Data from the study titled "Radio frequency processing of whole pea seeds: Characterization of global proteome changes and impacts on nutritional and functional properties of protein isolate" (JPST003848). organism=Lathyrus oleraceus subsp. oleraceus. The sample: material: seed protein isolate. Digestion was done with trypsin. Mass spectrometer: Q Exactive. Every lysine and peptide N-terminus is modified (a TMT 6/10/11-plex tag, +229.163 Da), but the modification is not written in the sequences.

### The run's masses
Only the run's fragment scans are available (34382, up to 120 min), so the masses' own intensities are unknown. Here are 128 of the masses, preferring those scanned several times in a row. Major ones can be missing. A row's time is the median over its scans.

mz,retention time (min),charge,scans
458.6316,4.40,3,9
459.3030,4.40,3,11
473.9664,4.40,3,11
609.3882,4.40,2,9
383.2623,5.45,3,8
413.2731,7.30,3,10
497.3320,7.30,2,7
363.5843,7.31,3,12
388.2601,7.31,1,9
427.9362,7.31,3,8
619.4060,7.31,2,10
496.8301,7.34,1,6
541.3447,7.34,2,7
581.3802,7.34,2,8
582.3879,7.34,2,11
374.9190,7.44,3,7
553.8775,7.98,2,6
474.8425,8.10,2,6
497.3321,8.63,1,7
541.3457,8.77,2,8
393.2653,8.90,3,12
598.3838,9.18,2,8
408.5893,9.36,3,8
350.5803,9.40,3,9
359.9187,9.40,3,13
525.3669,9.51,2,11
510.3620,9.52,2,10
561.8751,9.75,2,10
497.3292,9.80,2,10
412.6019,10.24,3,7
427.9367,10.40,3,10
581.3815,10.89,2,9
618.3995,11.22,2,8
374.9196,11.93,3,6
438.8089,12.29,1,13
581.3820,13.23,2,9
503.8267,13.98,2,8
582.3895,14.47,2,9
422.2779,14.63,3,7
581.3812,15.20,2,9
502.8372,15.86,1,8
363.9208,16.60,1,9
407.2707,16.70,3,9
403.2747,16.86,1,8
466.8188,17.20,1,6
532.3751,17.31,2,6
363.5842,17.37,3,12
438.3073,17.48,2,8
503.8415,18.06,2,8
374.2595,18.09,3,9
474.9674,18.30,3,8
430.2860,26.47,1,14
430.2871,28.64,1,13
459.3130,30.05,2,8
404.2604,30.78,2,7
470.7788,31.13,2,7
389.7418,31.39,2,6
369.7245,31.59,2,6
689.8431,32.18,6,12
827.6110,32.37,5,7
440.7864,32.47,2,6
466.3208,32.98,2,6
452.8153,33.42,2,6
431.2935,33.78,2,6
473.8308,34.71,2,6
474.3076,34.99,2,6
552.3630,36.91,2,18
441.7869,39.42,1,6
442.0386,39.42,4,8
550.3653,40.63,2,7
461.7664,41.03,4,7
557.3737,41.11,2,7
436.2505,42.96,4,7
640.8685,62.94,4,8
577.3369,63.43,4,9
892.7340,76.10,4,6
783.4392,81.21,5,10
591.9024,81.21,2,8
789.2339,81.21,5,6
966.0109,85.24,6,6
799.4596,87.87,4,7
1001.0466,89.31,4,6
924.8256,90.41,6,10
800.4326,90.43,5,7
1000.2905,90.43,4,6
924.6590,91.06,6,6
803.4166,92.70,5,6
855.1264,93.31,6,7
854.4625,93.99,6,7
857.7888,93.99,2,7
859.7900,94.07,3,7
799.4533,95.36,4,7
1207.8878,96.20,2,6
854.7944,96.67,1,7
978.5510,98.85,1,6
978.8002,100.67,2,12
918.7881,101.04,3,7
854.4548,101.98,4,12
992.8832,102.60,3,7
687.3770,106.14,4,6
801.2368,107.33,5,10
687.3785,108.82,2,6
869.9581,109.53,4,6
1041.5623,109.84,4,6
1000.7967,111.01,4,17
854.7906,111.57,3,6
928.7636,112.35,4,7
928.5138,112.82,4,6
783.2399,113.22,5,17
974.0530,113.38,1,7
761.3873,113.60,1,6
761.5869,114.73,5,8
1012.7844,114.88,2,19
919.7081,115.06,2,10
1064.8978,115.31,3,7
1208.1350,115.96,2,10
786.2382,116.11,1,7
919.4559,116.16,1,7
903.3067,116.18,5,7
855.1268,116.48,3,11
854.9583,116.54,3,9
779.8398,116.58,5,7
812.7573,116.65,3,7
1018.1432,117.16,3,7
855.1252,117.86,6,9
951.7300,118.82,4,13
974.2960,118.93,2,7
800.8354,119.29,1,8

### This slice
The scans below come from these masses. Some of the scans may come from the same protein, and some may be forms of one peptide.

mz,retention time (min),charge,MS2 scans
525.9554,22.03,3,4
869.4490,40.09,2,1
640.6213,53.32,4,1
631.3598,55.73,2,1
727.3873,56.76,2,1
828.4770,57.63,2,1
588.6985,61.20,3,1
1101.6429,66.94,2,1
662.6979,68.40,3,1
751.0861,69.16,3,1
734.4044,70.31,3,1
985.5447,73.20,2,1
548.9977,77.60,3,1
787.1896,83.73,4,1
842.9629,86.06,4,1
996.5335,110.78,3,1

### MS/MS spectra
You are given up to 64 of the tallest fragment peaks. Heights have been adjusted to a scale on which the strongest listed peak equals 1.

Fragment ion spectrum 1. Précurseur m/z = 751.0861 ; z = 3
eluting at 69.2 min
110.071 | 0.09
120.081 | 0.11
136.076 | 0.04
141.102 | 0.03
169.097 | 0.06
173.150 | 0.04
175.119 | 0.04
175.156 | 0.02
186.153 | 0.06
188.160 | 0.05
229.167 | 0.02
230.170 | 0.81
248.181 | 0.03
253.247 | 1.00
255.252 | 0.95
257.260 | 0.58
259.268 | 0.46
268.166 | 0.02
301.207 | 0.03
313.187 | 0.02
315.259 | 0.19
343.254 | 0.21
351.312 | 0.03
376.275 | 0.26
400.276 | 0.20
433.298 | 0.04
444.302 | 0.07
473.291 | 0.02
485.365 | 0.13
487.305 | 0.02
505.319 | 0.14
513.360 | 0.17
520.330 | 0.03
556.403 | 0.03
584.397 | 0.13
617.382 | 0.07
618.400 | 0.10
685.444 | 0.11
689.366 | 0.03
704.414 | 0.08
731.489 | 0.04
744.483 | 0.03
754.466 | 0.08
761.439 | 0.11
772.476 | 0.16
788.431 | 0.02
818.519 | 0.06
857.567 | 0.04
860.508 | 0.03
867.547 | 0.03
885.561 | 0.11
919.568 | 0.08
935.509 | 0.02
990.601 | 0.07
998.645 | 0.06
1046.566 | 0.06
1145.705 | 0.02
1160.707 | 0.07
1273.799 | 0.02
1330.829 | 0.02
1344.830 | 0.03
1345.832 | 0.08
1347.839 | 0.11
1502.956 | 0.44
Top candidate: LTPYGVADFSPAVSPSGK (very high, 99%)
Labelled peaks:
376.275 → y1 +K
433.298 → y2 +G
520.330 → y3 +S
617.382 → y4 +P
343.254 → b1 +L
444.302 → b2 +T
704.414 → b4 +PY
761.439 → b5 +G
860.508 → b6 +V
1046.566 → b8 +AD
315.259 → a1
513.360 → a3
120.081 → imm(F)
136.076 → imm(Y)
230.170 → cleaved tag
Probably co-isolated: LGLATSLIEK (2+, m/z 751.98): b2 400.276, y2 505.319, b4 584.397, y3 618.400, b5 685.444, y4 731.489, b6 772.476, y5 818.519, b7 885.561, y6 919.568, y7 990.601, b8 998.645, y9 1160.707

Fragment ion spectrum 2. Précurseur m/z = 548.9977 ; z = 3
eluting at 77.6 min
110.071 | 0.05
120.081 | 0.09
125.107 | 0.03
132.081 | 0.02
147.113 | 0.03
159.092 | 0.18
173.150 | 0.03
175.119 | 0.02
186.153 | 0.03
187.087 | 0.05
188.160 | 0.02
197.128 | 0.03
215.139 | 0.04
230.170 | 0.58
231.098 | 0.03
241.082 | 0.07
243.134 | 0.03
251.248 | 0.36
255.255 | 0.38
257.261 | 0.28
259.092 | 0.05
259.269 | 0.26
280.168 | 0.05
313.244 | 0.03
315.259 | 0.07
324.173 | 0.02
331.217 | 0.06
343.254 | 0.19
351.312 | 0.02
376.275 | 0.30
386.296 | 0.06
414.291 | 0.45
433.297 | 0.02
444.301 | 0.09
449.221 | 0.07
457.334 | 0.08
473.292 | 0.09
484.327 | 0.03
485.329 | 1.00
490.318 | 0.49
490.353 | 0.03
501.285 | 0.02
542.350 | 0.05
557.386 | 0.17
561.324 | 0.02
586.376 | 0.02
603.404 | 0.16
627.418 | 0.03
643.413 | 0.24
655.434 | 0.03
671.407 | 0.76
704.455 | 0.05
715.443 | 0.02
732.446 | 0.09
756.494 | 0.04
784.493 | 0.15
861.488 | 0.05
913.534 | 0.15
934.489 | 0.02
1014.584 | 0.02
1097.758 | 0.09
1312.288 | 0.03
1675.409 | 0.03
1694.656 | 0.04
Top candidate: LAAWIEELNK (very high, 99%)
Labelled peaks:
376.275 → y1 +K
490.318 → y2 +N
603.404 → y3 +L
732.446 → y4 +E
861.488 → y5 +E
343.254 → b1 +L
414.291 → b2 +A
485.329 → b3 +A
671.407 → b4 +W
784.493 → b5 +I
913.534 → b6 +E
473.292 → y2-NH3
586.376 → y3-NH3
315.259 → a1
386.296 → a2
457.334 → a3
643.413 → a4
756.494 → a5
215.139 → IE-CO internal
231.098 → EE-CO internal
241.082 → EE-H2O internal
243.134 → IE internal
259.092 → EE internal
159.092 → imm(W)
230.170 → cleaved tag

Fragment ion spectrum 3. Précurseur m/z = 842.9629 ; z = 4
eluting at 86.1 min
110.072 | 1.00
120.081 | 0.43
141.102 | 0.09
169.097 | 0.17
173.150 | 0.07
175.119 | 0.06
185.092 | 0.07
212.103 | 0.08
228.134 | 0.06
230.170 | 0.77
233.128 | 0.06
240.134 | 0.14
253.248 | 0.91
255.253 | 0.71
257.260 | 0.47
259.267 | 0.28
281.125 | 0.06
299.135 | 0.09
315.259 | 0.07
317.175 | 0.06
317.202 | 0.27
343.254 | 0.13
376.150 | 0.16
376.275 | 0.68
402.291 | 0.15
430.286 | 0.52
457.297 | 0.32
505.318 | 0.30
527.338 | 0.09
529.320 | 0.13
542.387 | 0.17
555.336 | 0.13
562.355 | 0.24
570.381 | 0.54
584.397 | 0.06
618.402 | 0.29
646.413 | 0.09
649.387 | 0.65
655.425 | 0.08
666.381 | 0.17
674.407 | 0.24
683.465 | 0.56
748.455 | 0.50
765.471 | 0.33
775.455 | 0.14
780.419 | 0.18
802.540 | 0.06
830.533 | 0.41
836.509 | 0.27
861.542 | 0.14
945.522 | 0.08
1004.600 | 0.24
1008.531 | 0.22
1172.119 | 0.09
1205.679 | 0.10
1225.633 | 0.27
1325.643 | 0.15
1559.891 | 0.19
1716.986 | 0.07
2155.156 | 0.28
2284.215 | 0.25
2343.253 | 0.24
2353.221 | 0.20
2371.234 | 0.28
Top candidate: LNLLFPYDIEIRPPEDESHLVSWK (very high, 99%)
Labelled peaks:
376.275 → y1 +K
562.355 → y2 +W
649.387 → y3 +S
748.455 → y4 +V
861.542 → y5 +L
343.254 → b1 +L
457.297 → b2 +N
570.381 → b3 +L
683.465 → b4 +L
830.533 → b5 +F
1205.679 → b8 +PYD
1716.986 → b12
2155.156 → b16
2284.215 → b17 +E
2371.234 → b18 +S
2353.221 → b18-H2O
315.259 → a1
542.387 → a3
802.540 → a5
2343.253 → a18
228.134 → NL internal
376.150 → PYD internal
110.072 → imm(H)
120.081 → imm(F)
230.170 → cleaved tag

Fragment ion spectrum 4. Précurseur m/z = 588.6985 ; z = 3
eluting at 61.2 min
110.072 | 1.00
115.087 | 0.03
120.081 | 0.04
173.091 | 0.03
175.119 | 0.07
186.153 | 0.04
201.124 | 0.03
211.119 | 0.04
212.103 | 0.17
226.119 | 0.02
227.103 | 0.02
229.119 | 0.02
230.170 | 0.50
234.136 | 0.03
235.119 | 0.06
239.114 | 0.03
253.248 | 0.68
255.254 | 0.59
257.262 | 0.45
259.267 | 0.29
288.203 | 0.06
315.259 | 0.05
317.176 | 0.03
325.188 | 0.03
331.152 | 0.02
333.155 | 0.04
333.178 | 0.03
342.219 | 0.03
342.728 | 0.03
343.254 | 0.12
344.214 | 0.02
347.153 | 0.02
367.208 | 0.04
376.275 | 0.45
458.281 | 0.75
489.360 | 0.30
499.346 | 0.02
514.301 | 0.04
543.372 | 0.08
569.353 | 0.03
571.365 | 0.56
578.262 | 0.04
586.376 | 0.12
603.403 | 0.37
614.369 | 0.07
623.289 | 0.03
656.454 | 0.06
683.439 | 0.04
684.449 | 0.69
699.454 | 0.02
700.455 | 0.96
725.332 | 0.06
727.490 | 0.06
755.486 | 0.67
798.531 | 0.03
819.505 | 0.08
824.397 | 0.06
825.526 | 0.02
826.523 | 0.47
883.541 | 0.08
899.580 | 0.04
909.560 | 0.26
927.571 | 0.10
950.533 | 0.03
Top candidate: LDILAATHPNLK (very high, 99%)
Labelled peaks:
376.275 → y1 +K
489.360 → y2 +L
603.403 → y3 +N
700.455 → y4 +P
343.254 → b1 +L
458.281 → b2 +D
571.365 → b3 +I
684.449 → b4 +L
755.486 → b5 +A
826.523 → b6 +A
927.571 → b7 +T
586.376 → y3-NH3
342.219 → y4-NH3^2+
909.560 → b7-H2O
315.259 → a1
543.372 → a3
656.454 → a4
727.490 → a5
798.531 → a6
899.580 → a7
173.091 → AT internal
201.124 → DI-CO internal
211.119 → TH-CO internal
212.103 → PN internal
229.119 → DI internal
235.119 → HP internal
239.114 → TH internal
325.188 → PNL internal
110.072 → imm(H)
230.170 → cleaved tag

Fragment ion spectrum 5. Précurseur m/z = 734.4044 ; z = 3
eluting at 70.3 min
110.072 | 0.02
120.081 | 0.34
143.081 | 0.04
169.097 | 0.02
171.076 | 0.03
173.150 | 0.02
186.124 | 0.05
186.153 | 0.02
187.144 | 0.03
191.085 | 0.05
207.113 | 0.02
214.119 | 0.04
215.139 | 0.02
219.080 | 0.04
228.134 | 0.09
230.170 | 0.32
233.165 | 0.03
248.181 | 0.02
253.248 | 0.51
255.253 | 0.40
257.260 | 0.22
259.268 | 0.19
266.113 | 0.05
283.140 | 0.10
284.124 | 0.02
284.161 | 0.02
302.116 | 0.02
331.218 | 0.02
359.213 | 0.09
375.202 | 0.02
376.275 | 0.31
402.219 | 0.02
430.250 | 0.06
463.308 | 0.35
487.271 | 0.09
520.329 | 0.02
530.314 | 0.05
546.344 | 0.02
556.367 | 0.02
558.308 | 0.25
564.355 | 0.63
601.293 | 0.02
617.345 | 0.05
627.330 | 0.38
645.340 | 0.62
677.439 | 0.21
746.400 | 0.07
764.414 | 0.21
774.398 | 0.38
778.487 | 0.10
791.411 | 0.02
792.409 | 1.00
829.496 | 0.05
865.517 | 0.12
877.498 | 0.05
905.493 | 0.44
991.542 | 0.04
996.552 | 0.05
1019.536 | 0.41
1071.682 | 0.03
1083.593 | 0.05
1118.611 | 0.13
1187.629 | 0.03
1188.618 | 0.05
Top candidate: EAGASFINVSMSTITSK (very high, 99%)
Labelled peaks:
376.275 → y1 +K
463.308 → y2 +S
564.355 → y3 +T
677.439 → y4 +I
778.487 → y5 +T
865.517 → y6 +S
996.552 → y7 +M
1083.593 → y8 +S
359.213 → b1 +E
430.250 → b2 +A
487.271 → b3 +G
558.308 → b4 +A
645.340 → b5 +S
792.409 → b6 +F
905.493 → b7 +I
1019.536 → b8 +N
1118.611 → b9 +V
546.344 → y3-H2O
627.330 → b5-H2O
774.398 → b6-H2O
1187.629 → b10-H2O
1188.618 → b10-NH3
331.218 → a1
530.314 → a4
617.345 → a5
764.414 → a6
877.498 → a7
991.542 → a8
186.124 → NV-CO internal
187.144 → TI-CO internal
191.085 → SM-CO internal
214.119 → NV internal
215.139 → TI internal
219.080 → SM internal
228.134 → IN internal
375.202 → FIN internal
120.081 → imm(F)
230.170 → cleaved tag

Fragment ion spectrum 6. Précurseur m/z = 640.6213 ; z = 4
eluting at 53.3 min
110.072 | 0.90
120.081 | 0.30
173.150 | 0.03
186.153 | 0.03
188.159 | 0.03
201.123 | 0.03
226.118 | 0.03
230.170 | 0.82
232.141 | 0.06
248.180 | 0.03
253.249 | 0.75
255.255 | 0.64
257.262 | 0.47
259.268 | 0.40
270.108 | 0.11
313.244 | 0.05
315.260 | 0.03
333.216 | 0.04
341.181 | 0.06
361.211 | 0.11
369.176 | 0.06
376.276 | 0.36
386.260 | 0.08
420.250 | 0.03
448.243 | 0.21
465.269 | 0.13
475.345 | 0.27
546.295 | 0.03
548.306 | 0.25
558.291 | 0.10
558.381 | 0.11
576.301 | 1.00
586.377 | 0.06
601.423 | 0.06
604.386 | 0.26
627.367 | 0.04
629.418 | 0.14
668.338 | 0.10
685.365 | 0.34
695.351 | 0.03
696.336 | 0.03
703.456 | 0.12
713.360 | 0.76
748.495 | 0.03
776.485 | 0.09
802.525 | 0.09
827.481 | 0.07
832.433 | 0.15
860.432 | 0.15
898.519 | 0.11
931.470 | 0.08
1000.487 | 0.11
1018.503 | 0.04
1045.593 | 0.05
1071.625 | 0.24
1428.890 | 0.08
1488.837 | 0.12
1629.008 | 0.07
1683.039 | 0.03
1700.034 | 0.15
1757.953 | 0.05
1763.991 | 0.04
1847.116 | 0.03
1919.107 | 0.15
Top candidate: MSQHFASLKPGDVVEVK (very high, 99%)
Labelled peaks:
376.276 → y1 +K
475.345 → y2 +V
604.386 → y3 +E
703.456 → y4 +V
802.525 → y5 +V
1071.625 → y8 +PGD
1428.890 → y9 +K
1629.008 → y11 +SL
1700.034 → y12 +A
1847.116 → y13 +F
361.211 → b1 +M
448.243 → b2 +S
576.301 → b3 +Q
713.360 → b4 +H
860.432 → b5 +F
931.470 → b6 +A
1018.503 → b7 +S
1488.837 → b9 +LK
548.306 → b11^3+ +PG
1757.953 → b12 +D
586.377 → y3-H2O
558.291 → b3-H2O
695.351 → b4-H2O
696.336 → b4-NH3
1000.487 → b7-H2O
333.216 → a1
420.250 → a2
685.365 → a4
832.433 → a5
201.123 → SL internal
270.108 → PGD internal
369.176 → PGDV internal
558.381 → SLK internal
627.367 → KPGD internal
629.418 → ASLK internal
110.072 → imm(H)
120.081 → imm(F)
230.170 → cleaved tag

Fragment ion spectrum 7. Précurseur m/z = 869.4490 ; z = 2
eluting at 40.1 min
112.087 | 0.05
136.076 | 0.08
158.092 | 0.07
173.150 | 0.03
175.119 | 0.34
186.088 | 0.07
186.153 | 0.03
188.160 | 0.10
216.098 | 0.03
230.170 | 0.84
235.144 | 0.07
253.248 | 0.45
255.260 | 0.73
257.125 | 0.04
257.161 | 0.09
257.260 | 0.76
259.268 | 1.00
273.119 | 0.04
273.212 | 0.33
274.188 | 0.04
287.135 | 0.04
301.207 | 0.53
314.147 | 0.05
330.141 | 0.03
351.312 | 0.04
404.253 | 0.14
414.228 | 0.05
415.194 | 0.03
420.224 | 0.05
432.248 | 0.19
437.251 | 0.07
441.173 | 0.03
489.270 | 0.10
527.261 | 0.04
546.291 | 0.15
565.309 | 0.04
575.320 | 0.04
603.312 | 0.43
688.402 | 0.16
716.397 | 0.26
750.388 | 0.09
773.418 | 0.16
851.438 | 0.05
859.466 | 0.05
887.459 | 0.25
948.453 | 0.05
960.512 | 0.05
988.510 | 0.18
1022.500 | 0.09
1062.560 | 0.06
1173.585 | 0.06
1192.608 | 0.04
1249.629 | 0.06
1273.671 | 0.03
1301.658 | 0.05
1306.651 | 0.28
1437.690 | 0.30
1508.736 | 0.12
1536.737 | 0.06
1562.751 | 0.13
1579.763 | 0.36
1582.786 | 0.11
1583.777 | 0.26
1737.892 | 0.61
Top candidate: AMGGGIGNTGQQYVR (very high, 99%)
Labelled peaks:
175.119 → y1 +R
274.188 → y2 +V
437.251 → y3 +Y
565.309 → y4 +Q
750.388 → y6 +GQ
851.438 → y7 +T
1022.500 → y9 +GN
1192.608 → y11 +GI
1249.629 → y12 +G
1306.651 → y13 +G
1437.690 → y14 +M
301.207 → b1 +A
432.248 → b2 +M
489.270 → b3 +G
546.291 → b4 +G
603.312 → b5 +G
716.397 → b6 +I
773.418 → b7 +G
887.459 → b8 +N
988.510 → b9 +T
1173.585 → b11 +GQ
1301.658 → b12 +Q
158.092 → y1-NH3
257.161 → y2-NH3
420.224 → y3-NH3
948.453 → y8-NH3
273.212 → a1
404.253 → a2
575.320 → a5
688.402 → a6
859.466 → a8
960.512 → a9
1737.892 → p
186.088 → GQ internal
216.098 → NT internal
257.125 → QQ internal
273.119 → GNT internal
287.135 → TGQ internal
314.147 → GQQ internal
330.141 → GNTG internal
415.194 → TGQQ internal
112.087 → imm(R-NH3)
136.076 → imm(Y)
230.170 → cleaved tag

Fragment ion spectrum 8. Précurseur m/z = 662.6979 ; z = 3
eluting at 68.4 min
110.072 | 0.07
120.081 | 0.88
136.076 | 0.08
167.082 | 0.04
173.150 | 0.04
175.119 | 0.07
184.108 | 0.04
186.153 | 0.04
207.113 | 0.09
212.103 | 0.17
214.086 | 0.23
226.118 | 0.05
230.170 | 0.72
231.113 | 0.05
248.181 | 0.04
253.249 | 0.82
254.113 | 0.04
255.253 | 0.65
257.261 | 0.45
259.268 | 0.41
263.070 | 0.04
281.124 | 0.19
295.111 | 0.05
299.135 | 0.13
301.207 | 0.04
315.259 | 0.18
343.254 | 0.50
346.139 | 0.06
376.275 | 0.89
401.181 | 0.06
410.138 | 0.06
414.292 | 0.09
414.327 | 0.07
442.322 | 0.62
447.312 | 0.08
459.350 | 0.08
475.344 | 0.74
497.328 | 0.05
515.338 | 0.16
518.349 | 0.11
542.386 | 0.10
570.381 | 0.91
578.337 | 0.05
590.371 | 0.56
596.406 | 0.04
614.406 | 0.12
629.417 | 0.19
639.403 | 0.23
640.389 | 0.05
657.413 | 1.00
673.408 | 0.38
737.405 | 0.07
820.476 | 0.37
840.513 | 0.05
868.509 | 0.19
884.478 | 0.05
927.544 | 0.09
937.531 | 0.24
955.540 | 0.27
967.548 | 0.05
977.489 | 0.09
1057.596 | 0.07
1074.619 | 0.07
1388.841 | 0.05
Top candidate: LVQSPNSFFM[Oxidation]DVK (very high, 99%)
Labelled peaks:
376.275 → y1 +K
475.344 → y2 +V
590.371 → y3 +D
737.405 → y4 +M[Oxidation]
884.478 → y5 +F
343.254 → b1 +L
442.322 → b2 +V
570.381 → b3 +Q
657.413 → b4 +S
868.509 → b6 +PN
955.540 → b7 +S
673.408 → y4-CH4SO
820.476 → y5-CH4SO
967.548 → y6-CH4SO
639.403 → b4-H2O
640.389 → b4-NH3
937.531 → b7-H2O
315.259 → a1
414.327 → a2
542.386 → a3
629.417 → a4
840.513 → a6
927.544 → a7
184.108 → PN-CO internal
212.103 → PN internal
263.070 → M[Oxidation]D internal
281.124 → SPN-H2O internal
295.111 → FM[Oxidation] internal
299.135 → SPN internal
410.138 → FM[Oxidation]D internal
120.081 → imm(F)
230.170 → cleaved tag

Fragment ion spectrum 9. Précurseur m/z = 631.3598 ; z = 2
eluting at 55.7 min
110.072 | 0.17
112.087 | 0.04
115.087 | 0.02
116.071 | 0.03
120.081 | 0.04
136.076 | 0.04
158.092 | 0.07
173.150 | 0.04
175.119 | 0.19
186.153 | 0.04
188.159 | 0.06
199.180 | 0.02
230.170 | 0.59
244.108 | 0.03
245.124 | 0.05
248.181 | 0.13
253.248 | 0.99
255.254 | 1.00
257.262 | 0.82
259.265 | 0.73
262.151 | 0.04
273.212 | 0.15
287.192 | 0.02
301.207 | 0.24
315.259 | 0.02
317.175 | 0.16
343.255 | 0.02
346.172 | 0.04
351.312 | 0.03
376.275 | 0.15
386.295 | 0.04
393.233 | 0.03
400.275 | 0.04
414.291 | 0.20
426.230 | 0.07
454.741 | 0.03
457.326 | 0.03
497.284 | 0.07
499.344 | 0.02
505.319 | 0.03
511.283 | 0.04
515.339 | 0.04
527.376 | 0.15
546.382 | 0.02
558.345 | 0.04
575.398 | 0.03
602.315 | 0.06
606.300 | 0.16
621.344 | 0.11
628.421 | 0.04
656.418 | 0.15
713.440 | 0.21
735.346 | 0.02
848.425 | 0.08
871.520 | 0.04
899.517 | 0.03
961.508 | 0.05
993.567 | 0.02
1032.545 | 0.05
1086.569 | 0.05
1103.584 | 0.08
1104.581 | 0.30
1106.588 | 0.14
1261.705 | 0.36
Top candidate: ALLEGWTSR (very high, 99%)
Labelled peaks:
175.119 → y1 +R
262.151 → y2 +S
606.300 → y5 +GWT
735.346 → y6 +E
848.425 → y7 +L
961.508 → y8 +L
301.207 → b1 +A
414.291 → b2 +L
527.376 → b3 +L
656.418 → b4 +E
713.440 → b5 +G
899.517 → b6 +W
158.092 → y1-NH3
245.124 → y2-NH3
346.172 → y3-NH3
273.212 → a1
386.295 → a2
628.421 → a4
871.520 → a6
1261.705 → p
112.087 → imm(R-NH3)
230.170 → cleaved tag

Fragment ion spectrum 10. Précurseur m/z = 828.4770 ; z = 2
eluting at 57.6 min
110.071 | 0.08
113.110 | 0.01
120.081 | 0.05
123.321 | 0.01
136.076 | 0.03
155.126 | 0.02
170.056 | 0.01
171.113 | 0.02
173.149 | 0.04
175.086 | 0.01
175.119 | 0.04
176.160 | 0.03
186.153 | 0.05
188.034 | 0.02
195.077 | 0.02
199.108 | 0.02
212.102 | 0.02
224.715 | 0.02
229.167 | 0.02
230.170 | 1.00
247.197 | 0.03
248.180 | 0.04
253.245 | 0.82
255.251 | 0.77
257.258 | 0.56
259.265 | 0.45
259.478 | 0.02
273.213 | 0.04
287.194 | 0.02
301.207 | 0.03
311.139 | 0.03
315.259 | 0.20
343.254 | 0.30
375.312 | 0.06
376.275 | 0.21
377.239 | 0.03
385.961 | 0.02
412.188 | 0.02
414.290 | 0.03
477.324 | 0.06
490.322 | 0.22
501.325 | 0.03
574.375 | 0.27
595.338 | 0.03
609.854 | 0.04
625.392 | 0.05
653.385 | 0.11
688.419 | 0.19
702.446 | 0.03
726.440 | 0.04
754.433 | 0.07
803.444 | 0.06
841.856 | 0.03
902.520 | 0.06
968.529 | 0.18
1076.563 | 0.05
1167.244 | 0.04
Top candidate: IFYTVDNPTK (very high, 99%)
Labelled peaks:
376.275 → y1 +K
477.324 → y2 +T
574.375 → y3 +P
688.419 → y4 +N
803.444 → y5 +D
902.520 → y6 +V
343.254 → b1 +I
490.322 → b2 +F
653.385 → b3 +Y
754.433 → b4 +T
968.529 → b6 +VD
315.259 → a1
625.392 → a3
726.440 → a4
412.188 → FYT internal
120.081 → imm(F)
136.076 → imm(Y)
230.170 → cleaved tag

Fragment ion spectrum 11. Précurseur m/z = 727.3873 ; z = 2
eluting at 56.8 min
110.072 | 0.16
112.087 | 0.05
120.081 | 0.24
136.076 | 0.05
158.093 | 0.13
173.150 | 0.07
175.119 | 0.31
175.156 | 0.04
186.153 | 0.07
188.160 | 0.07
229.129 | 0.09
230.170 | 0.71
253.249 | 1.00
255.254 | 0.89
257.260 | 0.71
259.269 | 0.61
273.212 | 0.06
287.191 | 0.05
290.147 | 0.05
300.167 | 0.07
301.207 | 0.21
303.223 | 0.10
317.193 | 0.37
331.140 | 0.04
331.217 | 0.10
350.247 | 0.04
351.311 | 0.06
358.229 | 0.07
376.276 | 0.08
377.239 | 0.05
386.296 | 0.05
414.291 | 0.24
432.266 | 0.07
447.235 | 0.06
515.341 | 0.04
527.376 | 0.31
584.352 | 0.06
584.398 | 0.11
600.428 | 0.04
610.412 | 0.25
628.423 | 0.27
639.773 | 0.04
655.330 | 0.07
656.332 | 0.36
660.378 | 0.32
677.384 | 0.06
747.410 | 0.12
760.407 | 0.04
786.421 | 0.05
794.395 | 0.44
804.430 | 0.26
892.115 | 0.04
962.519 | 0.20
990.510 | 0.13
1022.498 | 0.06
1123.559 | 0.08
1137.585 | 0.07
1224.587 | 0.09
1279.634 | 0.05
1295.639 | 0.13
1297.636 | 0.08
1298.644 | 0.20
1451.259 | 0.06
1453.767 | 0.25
Top candidate: TTLDSGWFAAR (very high, 99%)
Labelled peaks:
175.119 → y1 +R
317.193 → y3 +AA
794.395 → y7
1022.498 → y9 +LD
1123.559 → y10 +T
331.217 → b1 +T
432.266 → b2 +T
660.378 → b4 +LD
747.410 → b5 +S
804.430 → b6 +G
990.510 → b7 +W
1137.585 → b8 +F
158.093 → y1-NH3
229.129 → y2-NH3
300.167 → y3-NH3
447.235 → y4-NH3
786.421 → b6-H2O
303.223 → a1
962.519 → a7
1453.767 → p
331.140 → SGW internal
112.087 → imm(R-NH3)
120.081 → imm(F)
230.170 → cleaved tag

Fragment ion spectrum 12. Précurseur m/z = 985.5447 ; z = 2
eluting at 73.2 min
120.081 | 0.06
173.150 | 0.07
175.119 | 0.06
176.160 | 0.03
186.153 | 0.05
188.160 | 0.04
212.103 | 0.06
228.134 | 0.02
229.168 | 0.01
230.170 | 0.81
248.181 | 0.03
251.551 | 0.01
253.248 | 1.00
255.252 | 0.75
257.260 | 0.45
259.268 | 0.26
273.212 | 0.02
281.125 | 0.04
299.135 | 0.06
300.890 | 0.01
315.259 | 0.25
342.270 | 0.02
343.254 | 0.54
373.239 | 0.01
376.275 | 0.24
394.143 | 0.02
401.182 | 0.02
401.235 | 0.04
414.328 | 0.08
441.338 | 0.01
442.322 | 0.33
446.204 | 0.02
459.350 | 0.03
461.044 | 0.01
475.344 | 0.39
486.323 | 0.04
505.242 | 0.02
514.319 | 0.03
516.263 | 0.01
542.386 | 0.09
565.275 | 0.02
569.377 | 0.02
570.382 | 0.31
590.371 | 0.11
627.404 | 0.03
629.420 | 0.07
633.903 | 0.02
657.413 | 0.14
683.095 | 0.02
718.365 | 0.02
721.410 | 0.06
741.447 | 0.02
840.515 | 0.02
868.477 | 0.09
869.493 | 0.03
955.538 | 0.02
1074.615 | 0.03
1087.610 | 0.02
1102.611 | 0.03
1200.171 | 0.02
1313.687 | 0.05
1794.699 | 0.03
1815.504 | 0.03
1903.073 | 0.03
Compared with scan 8, this peptide measures about 16.00 Da lighter. Shared peaks include scan 8's b1, b2, b3, b4, b7, y1, y2 and y3. Shifted by that mass: that scan's y4 to 721.410, y5 to 868.477.
Top candidate: LVQSPNSFFMDVK (very high, 99%)
Labelled peaks:
376.275 → y1 +K
475.344 → y2 +V
590.371 → y3 +D
721.410 → y4 +M
868.477 → y5 +F
1313.687 → y9
343.254 → b1 +L
442.322 → b2 +V
570.382 → b3 +Q
657.413 → b4 +S
955.538 → b7 +PNS
1102.611 → b8 +F
315.259 → a1
414.328 → a2
542.386 → a3
629.420 → a4
1074.615 → a8
281.125 → SPN-H2O internal
299.135 → SPN internal
394.143 → FMD internal
446.204 → PNSF internal
120.081 → imm(F)
230.170 → cleaved tag

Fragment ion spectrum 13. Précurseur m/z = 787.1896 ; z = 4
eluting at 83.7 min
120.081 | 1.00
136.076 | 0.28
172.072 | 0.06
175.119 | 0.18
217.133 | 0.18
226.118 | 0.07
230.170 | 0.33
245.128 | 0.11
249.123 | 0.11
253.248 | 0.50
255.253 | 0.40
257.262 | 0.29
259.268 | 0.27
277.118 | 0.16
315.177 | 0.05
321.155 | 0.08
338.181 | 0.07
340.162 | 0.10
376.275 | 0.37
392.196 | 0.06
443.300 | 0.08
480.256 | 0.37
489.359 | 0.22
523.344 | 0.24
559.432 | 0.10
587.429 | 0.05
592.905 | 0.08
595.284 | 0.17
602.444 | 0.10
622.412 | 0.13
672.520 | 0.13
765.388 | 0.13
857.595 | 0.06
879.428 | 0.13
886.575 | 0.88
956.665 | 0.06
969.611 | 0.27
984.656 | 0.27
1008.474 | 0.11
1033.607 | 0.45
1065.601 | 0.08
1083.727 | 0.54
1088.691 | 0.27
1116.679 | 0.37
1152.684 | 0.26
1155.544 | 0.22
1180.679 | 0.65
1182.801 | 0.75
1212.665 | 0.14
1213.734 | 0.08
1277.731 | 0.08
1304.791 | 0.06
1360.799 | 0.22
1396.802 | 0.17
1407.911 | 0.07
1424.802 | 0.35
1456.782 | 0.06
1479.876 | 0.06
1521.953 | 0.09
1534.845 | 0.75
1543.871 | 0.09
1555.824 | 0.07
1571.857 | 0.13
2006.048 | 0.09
Top candidate: YVIRPYTPISDPESTGYFDLLIK (low, 60%)
Labelled peaks:
376.275 → y1 +K
489.359 → y2 +I
602.444 → y3 +L
1534.845 → b11
2006.048 → b16
1180.679 → y8-NH3
120.081 → imm(F)
136.076 → imm(Y)
230.170 → cleaved tag

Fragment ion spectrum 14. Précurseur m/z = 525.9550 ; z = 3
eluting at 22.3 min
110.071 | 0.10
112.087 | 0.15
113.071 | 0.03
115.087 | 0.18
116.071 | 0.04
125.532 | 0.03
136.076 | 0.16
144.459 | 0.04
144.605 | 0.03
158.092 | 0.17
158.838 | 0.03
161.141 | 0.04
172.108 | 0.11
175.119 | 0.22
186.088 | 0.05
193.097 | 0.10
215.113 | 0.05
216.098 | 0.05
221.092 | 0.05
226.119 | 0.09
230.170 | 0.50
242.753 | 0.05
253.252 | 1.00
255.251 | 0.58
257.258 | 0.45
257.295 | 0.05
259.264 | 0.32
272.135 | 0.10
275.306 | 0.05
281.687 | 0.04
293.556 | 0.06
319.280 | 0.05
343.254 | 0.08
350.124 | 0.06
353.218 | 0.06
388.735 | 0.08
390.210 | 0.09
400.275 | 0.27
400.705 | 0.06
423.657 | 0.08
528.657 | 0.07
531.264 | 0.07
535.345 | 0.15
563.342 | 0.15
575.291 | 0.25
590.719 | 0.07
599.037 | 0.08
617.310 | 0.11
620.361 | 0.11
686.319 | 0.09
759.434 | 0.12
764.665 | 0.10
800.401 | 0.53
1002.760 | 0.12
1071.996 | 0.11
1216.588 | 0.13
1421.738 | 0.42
Top candidate: IGYGRPQGQTGGR (very high, 99%)
Labelled peaks:
175.119 → y1 +R
390.210 → y4 +TGG
575.291 → y6 +GQ
800.401 → y8 +PQ
400.705 → y8^2+
617.310 → y12^2+
343.254 → b1 +I
400.275 → b2 +G
563.342 → b3 +Y
620.361 → b4 +G
388.735 → b5^2+ +R
158.092 → y1-NH3
215.113 → y2-NH3
272.135 → y3-NH3
686.319 → y7-NH3
1216.588 → y12-NH3
759.434 → b5-NH3
535.345 → a3
216.098 → TGG internal
112.087 → imm(R-NH3)
136.076 → imm(Y)
230.170 → cleaved tag

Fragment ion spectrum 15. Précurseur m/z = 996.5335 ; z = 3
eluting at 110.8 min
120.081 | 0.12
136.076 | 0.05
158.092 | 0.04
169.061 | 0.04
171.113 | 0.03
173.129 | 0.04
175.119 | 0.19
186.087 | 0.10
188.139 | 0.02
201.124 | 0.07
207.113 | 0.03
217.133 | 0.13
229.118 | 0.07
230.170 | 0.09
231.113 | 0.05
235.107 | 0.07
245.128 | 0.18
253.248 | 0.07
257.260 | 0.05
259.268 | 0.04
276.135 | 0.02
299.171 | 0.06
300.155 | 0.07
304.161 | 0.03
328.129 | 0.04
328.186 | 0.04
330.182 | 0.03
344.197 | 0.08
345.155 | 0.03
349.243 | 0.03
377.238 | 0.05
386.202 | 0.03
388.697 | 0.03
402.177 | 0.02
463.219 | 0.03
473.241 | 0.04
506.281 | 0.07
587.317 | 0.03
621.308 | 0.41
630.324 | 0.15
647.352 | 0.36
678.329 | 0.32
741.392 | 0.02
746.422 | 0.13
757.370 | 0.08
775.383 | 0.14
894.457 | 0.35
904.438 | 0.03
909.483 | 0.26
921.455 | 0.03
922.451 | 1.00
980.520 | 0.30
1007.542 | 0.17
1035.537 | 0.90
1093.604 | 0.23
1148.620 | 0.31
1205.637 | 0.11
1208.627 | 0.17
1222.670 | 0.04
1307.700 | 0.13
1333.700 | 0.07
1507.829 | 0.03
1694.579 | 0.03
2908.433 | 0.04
Top candidate: FEDGPFLLGQFSLVDIAYVPFVER (very high, 99%)
Labelled peaks:
175.119 → y1 +R
304.161 → y2 +E
647.352 → y5 +PFV
746.422 → y6 +V
909.483 → y7 +Y
980.520 → y8 +A
1093.604 → y9 +I
1208.627 → y10 +D
1307.700 → y11 +V
1507.829 → y13 +SL
377.238 → b1 +F
506.281 → b2 +E
621.308 → b3 +D
678.329 → b4 +G
775.383 → b5 +P
922.451 → b6 +F
1035.537 → b7 +L
1148.620 → b8 +L
1205.637 → b9 +G
1333.700 → b10 +Q
158.092 → y1-NH3
386.202 → y3-NH3
630.324 → y5-NH3
757.370 → b5-H2O
904.438 → b6-H2O
349.243 → a1
894.457 → a6
1007.542 → a7
171.113 → LG internal
173.129 → SL-CO internal
186.087 → GQ internal
201.124 → SL internal
207.113 → FS-CO internal
217.133 → PF-CO internal
229.118 → DI internal
235.107 → FS internal
245.128 → PF internal
276.135 → QF internal
299.171 → LGQ internal
300.155 → DIA internal
328.186 → LVD internal
344.197 → VPF internal
463.219 → DIAY internal
473.241 → PFVE internal
120.081 → imm(F)
136.076 → imm(Y)
230.170 → cleaved tag

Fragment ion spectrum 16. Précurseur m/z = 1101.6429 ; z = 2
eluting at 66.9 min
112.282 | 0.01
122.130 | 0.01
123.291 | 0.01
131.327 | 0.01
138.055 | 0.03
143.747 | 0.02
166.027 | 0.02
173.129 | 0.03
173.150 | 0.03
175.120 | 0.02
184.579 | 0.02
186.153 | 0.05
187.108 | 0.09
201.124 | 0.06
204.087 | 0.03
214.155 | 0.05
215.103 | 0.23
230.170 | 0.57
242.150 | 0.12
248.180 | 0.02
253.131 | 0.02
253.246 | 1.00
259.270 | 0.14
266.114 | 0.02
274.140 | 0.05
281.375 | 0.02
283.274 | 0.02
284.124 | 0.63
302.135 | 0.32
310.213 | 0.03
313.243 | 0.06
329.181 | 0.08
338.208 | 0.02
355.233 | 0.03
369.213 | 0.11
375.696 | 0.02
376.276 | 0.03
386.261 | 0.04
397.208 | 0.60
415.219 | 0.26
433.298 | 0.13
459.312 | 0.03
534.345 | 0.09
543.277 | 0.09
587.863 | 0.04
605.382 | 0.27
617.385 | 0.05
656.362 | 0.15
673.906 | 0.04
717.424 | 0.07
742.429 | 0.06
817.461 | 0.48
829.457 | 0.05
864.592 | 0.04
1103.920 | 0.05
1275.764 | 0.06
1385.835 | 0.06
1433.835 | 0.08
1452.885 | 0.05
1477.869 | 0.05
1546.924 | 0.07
Top candidate: no reliable match

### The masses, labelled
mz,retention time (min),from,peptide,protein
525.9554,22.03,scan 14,IGYGRPQGQTGGR,Ras- protein RABB1c (A0A9D5BGP7)
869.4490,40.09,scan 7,AMGGGIGNTGQQYVR,Dehydrin (A0A9D4YMF5)
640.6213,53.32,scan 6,MSQHFASLKPGDVVEVK,NADH-cytochrome b5 reductase (A0A9D4XCF2)
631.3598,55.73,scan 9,ALLEGWTSR,Lysosomal beta A mannosidase (A0A9D5A8K4)
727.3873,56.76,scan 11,TTLDSGWFAAR,Lysosomal beta A mannosidase (A0A9D5A8K4)
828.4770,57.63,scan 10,IFYTVDNPTK,NADH-cytochrome b5 reductase (A0A9D4XCF2)
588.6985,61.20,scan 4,LDILAATHPNLK,NADH-cytochrome b5 reductase (A0A9D4XCF2)
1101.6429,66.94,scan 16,unknown,-
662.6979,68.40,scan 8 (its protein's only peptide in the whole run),LVQSPNSFFM[Oxidation]DVK,40S ribosomal protein S27 (A0A9D4WGS6) (rests on one peptide)
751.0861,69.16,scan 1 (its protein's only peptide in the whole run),LTPYGVADFSPAVSPSGK,DPP6 N-terminal domain-like protein (A0A9D4WS58) (rests on one peptide)
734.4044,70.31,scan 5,EAGASFINVSMSTITSK,AAA+ ATPase domain-containing protein (A0A9D4VH48)
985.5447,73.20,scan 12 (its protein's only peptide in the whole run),LVQSPNSFFMDVK,40S ribosomal protein S27 (A0A9D4WGS6) (rests on one peptide)
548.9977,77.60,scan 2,LAAWIEELNK,GST
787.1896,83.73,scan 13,YVIRPYTPISDPESTGYFDLLIK (uncertain),"NADH-cytochrome b5 reductase (A0A9D4XCF2), if the peptide is right"
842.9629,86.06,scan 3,LNLLFPYDIEIRPPEDESHLVSWK,AAA+ ATPase domain-containing protein (A0A9D4VH48)
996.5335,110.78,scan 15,FEDGPFLLGQFSLVDIAYVPFVER,GST

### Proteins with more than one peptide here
- Scans 2 and 15: 2 peptides of glutathione transferase (GST, Q76KW1). These scans cover residues 156-179 and 199-208 of its 234 residues.
- Scans 3 and 5: 2 peptides of AAA+ ATPase domain-containing protein (KIW84_070795, A0A9D4VH48). These scans cover residues 322-345 and 607-623 of its 862 residues.
- Scans 4, 6 and 10: 3 peptides of NADH-cytochrome b5 reductase (KIW84_041359, A0A9D4XCF2). These scans cover residues 166-182 and 245-266 of its 335 residues. Scan 13 may belong here too.
- Scans 9 and 11: 2 peptides of Lysosomal beta A mannosidase (KIW84_064049, A0A9D5A8K4). These scans cover residues 8-18 and 640-648 of its 972 residues.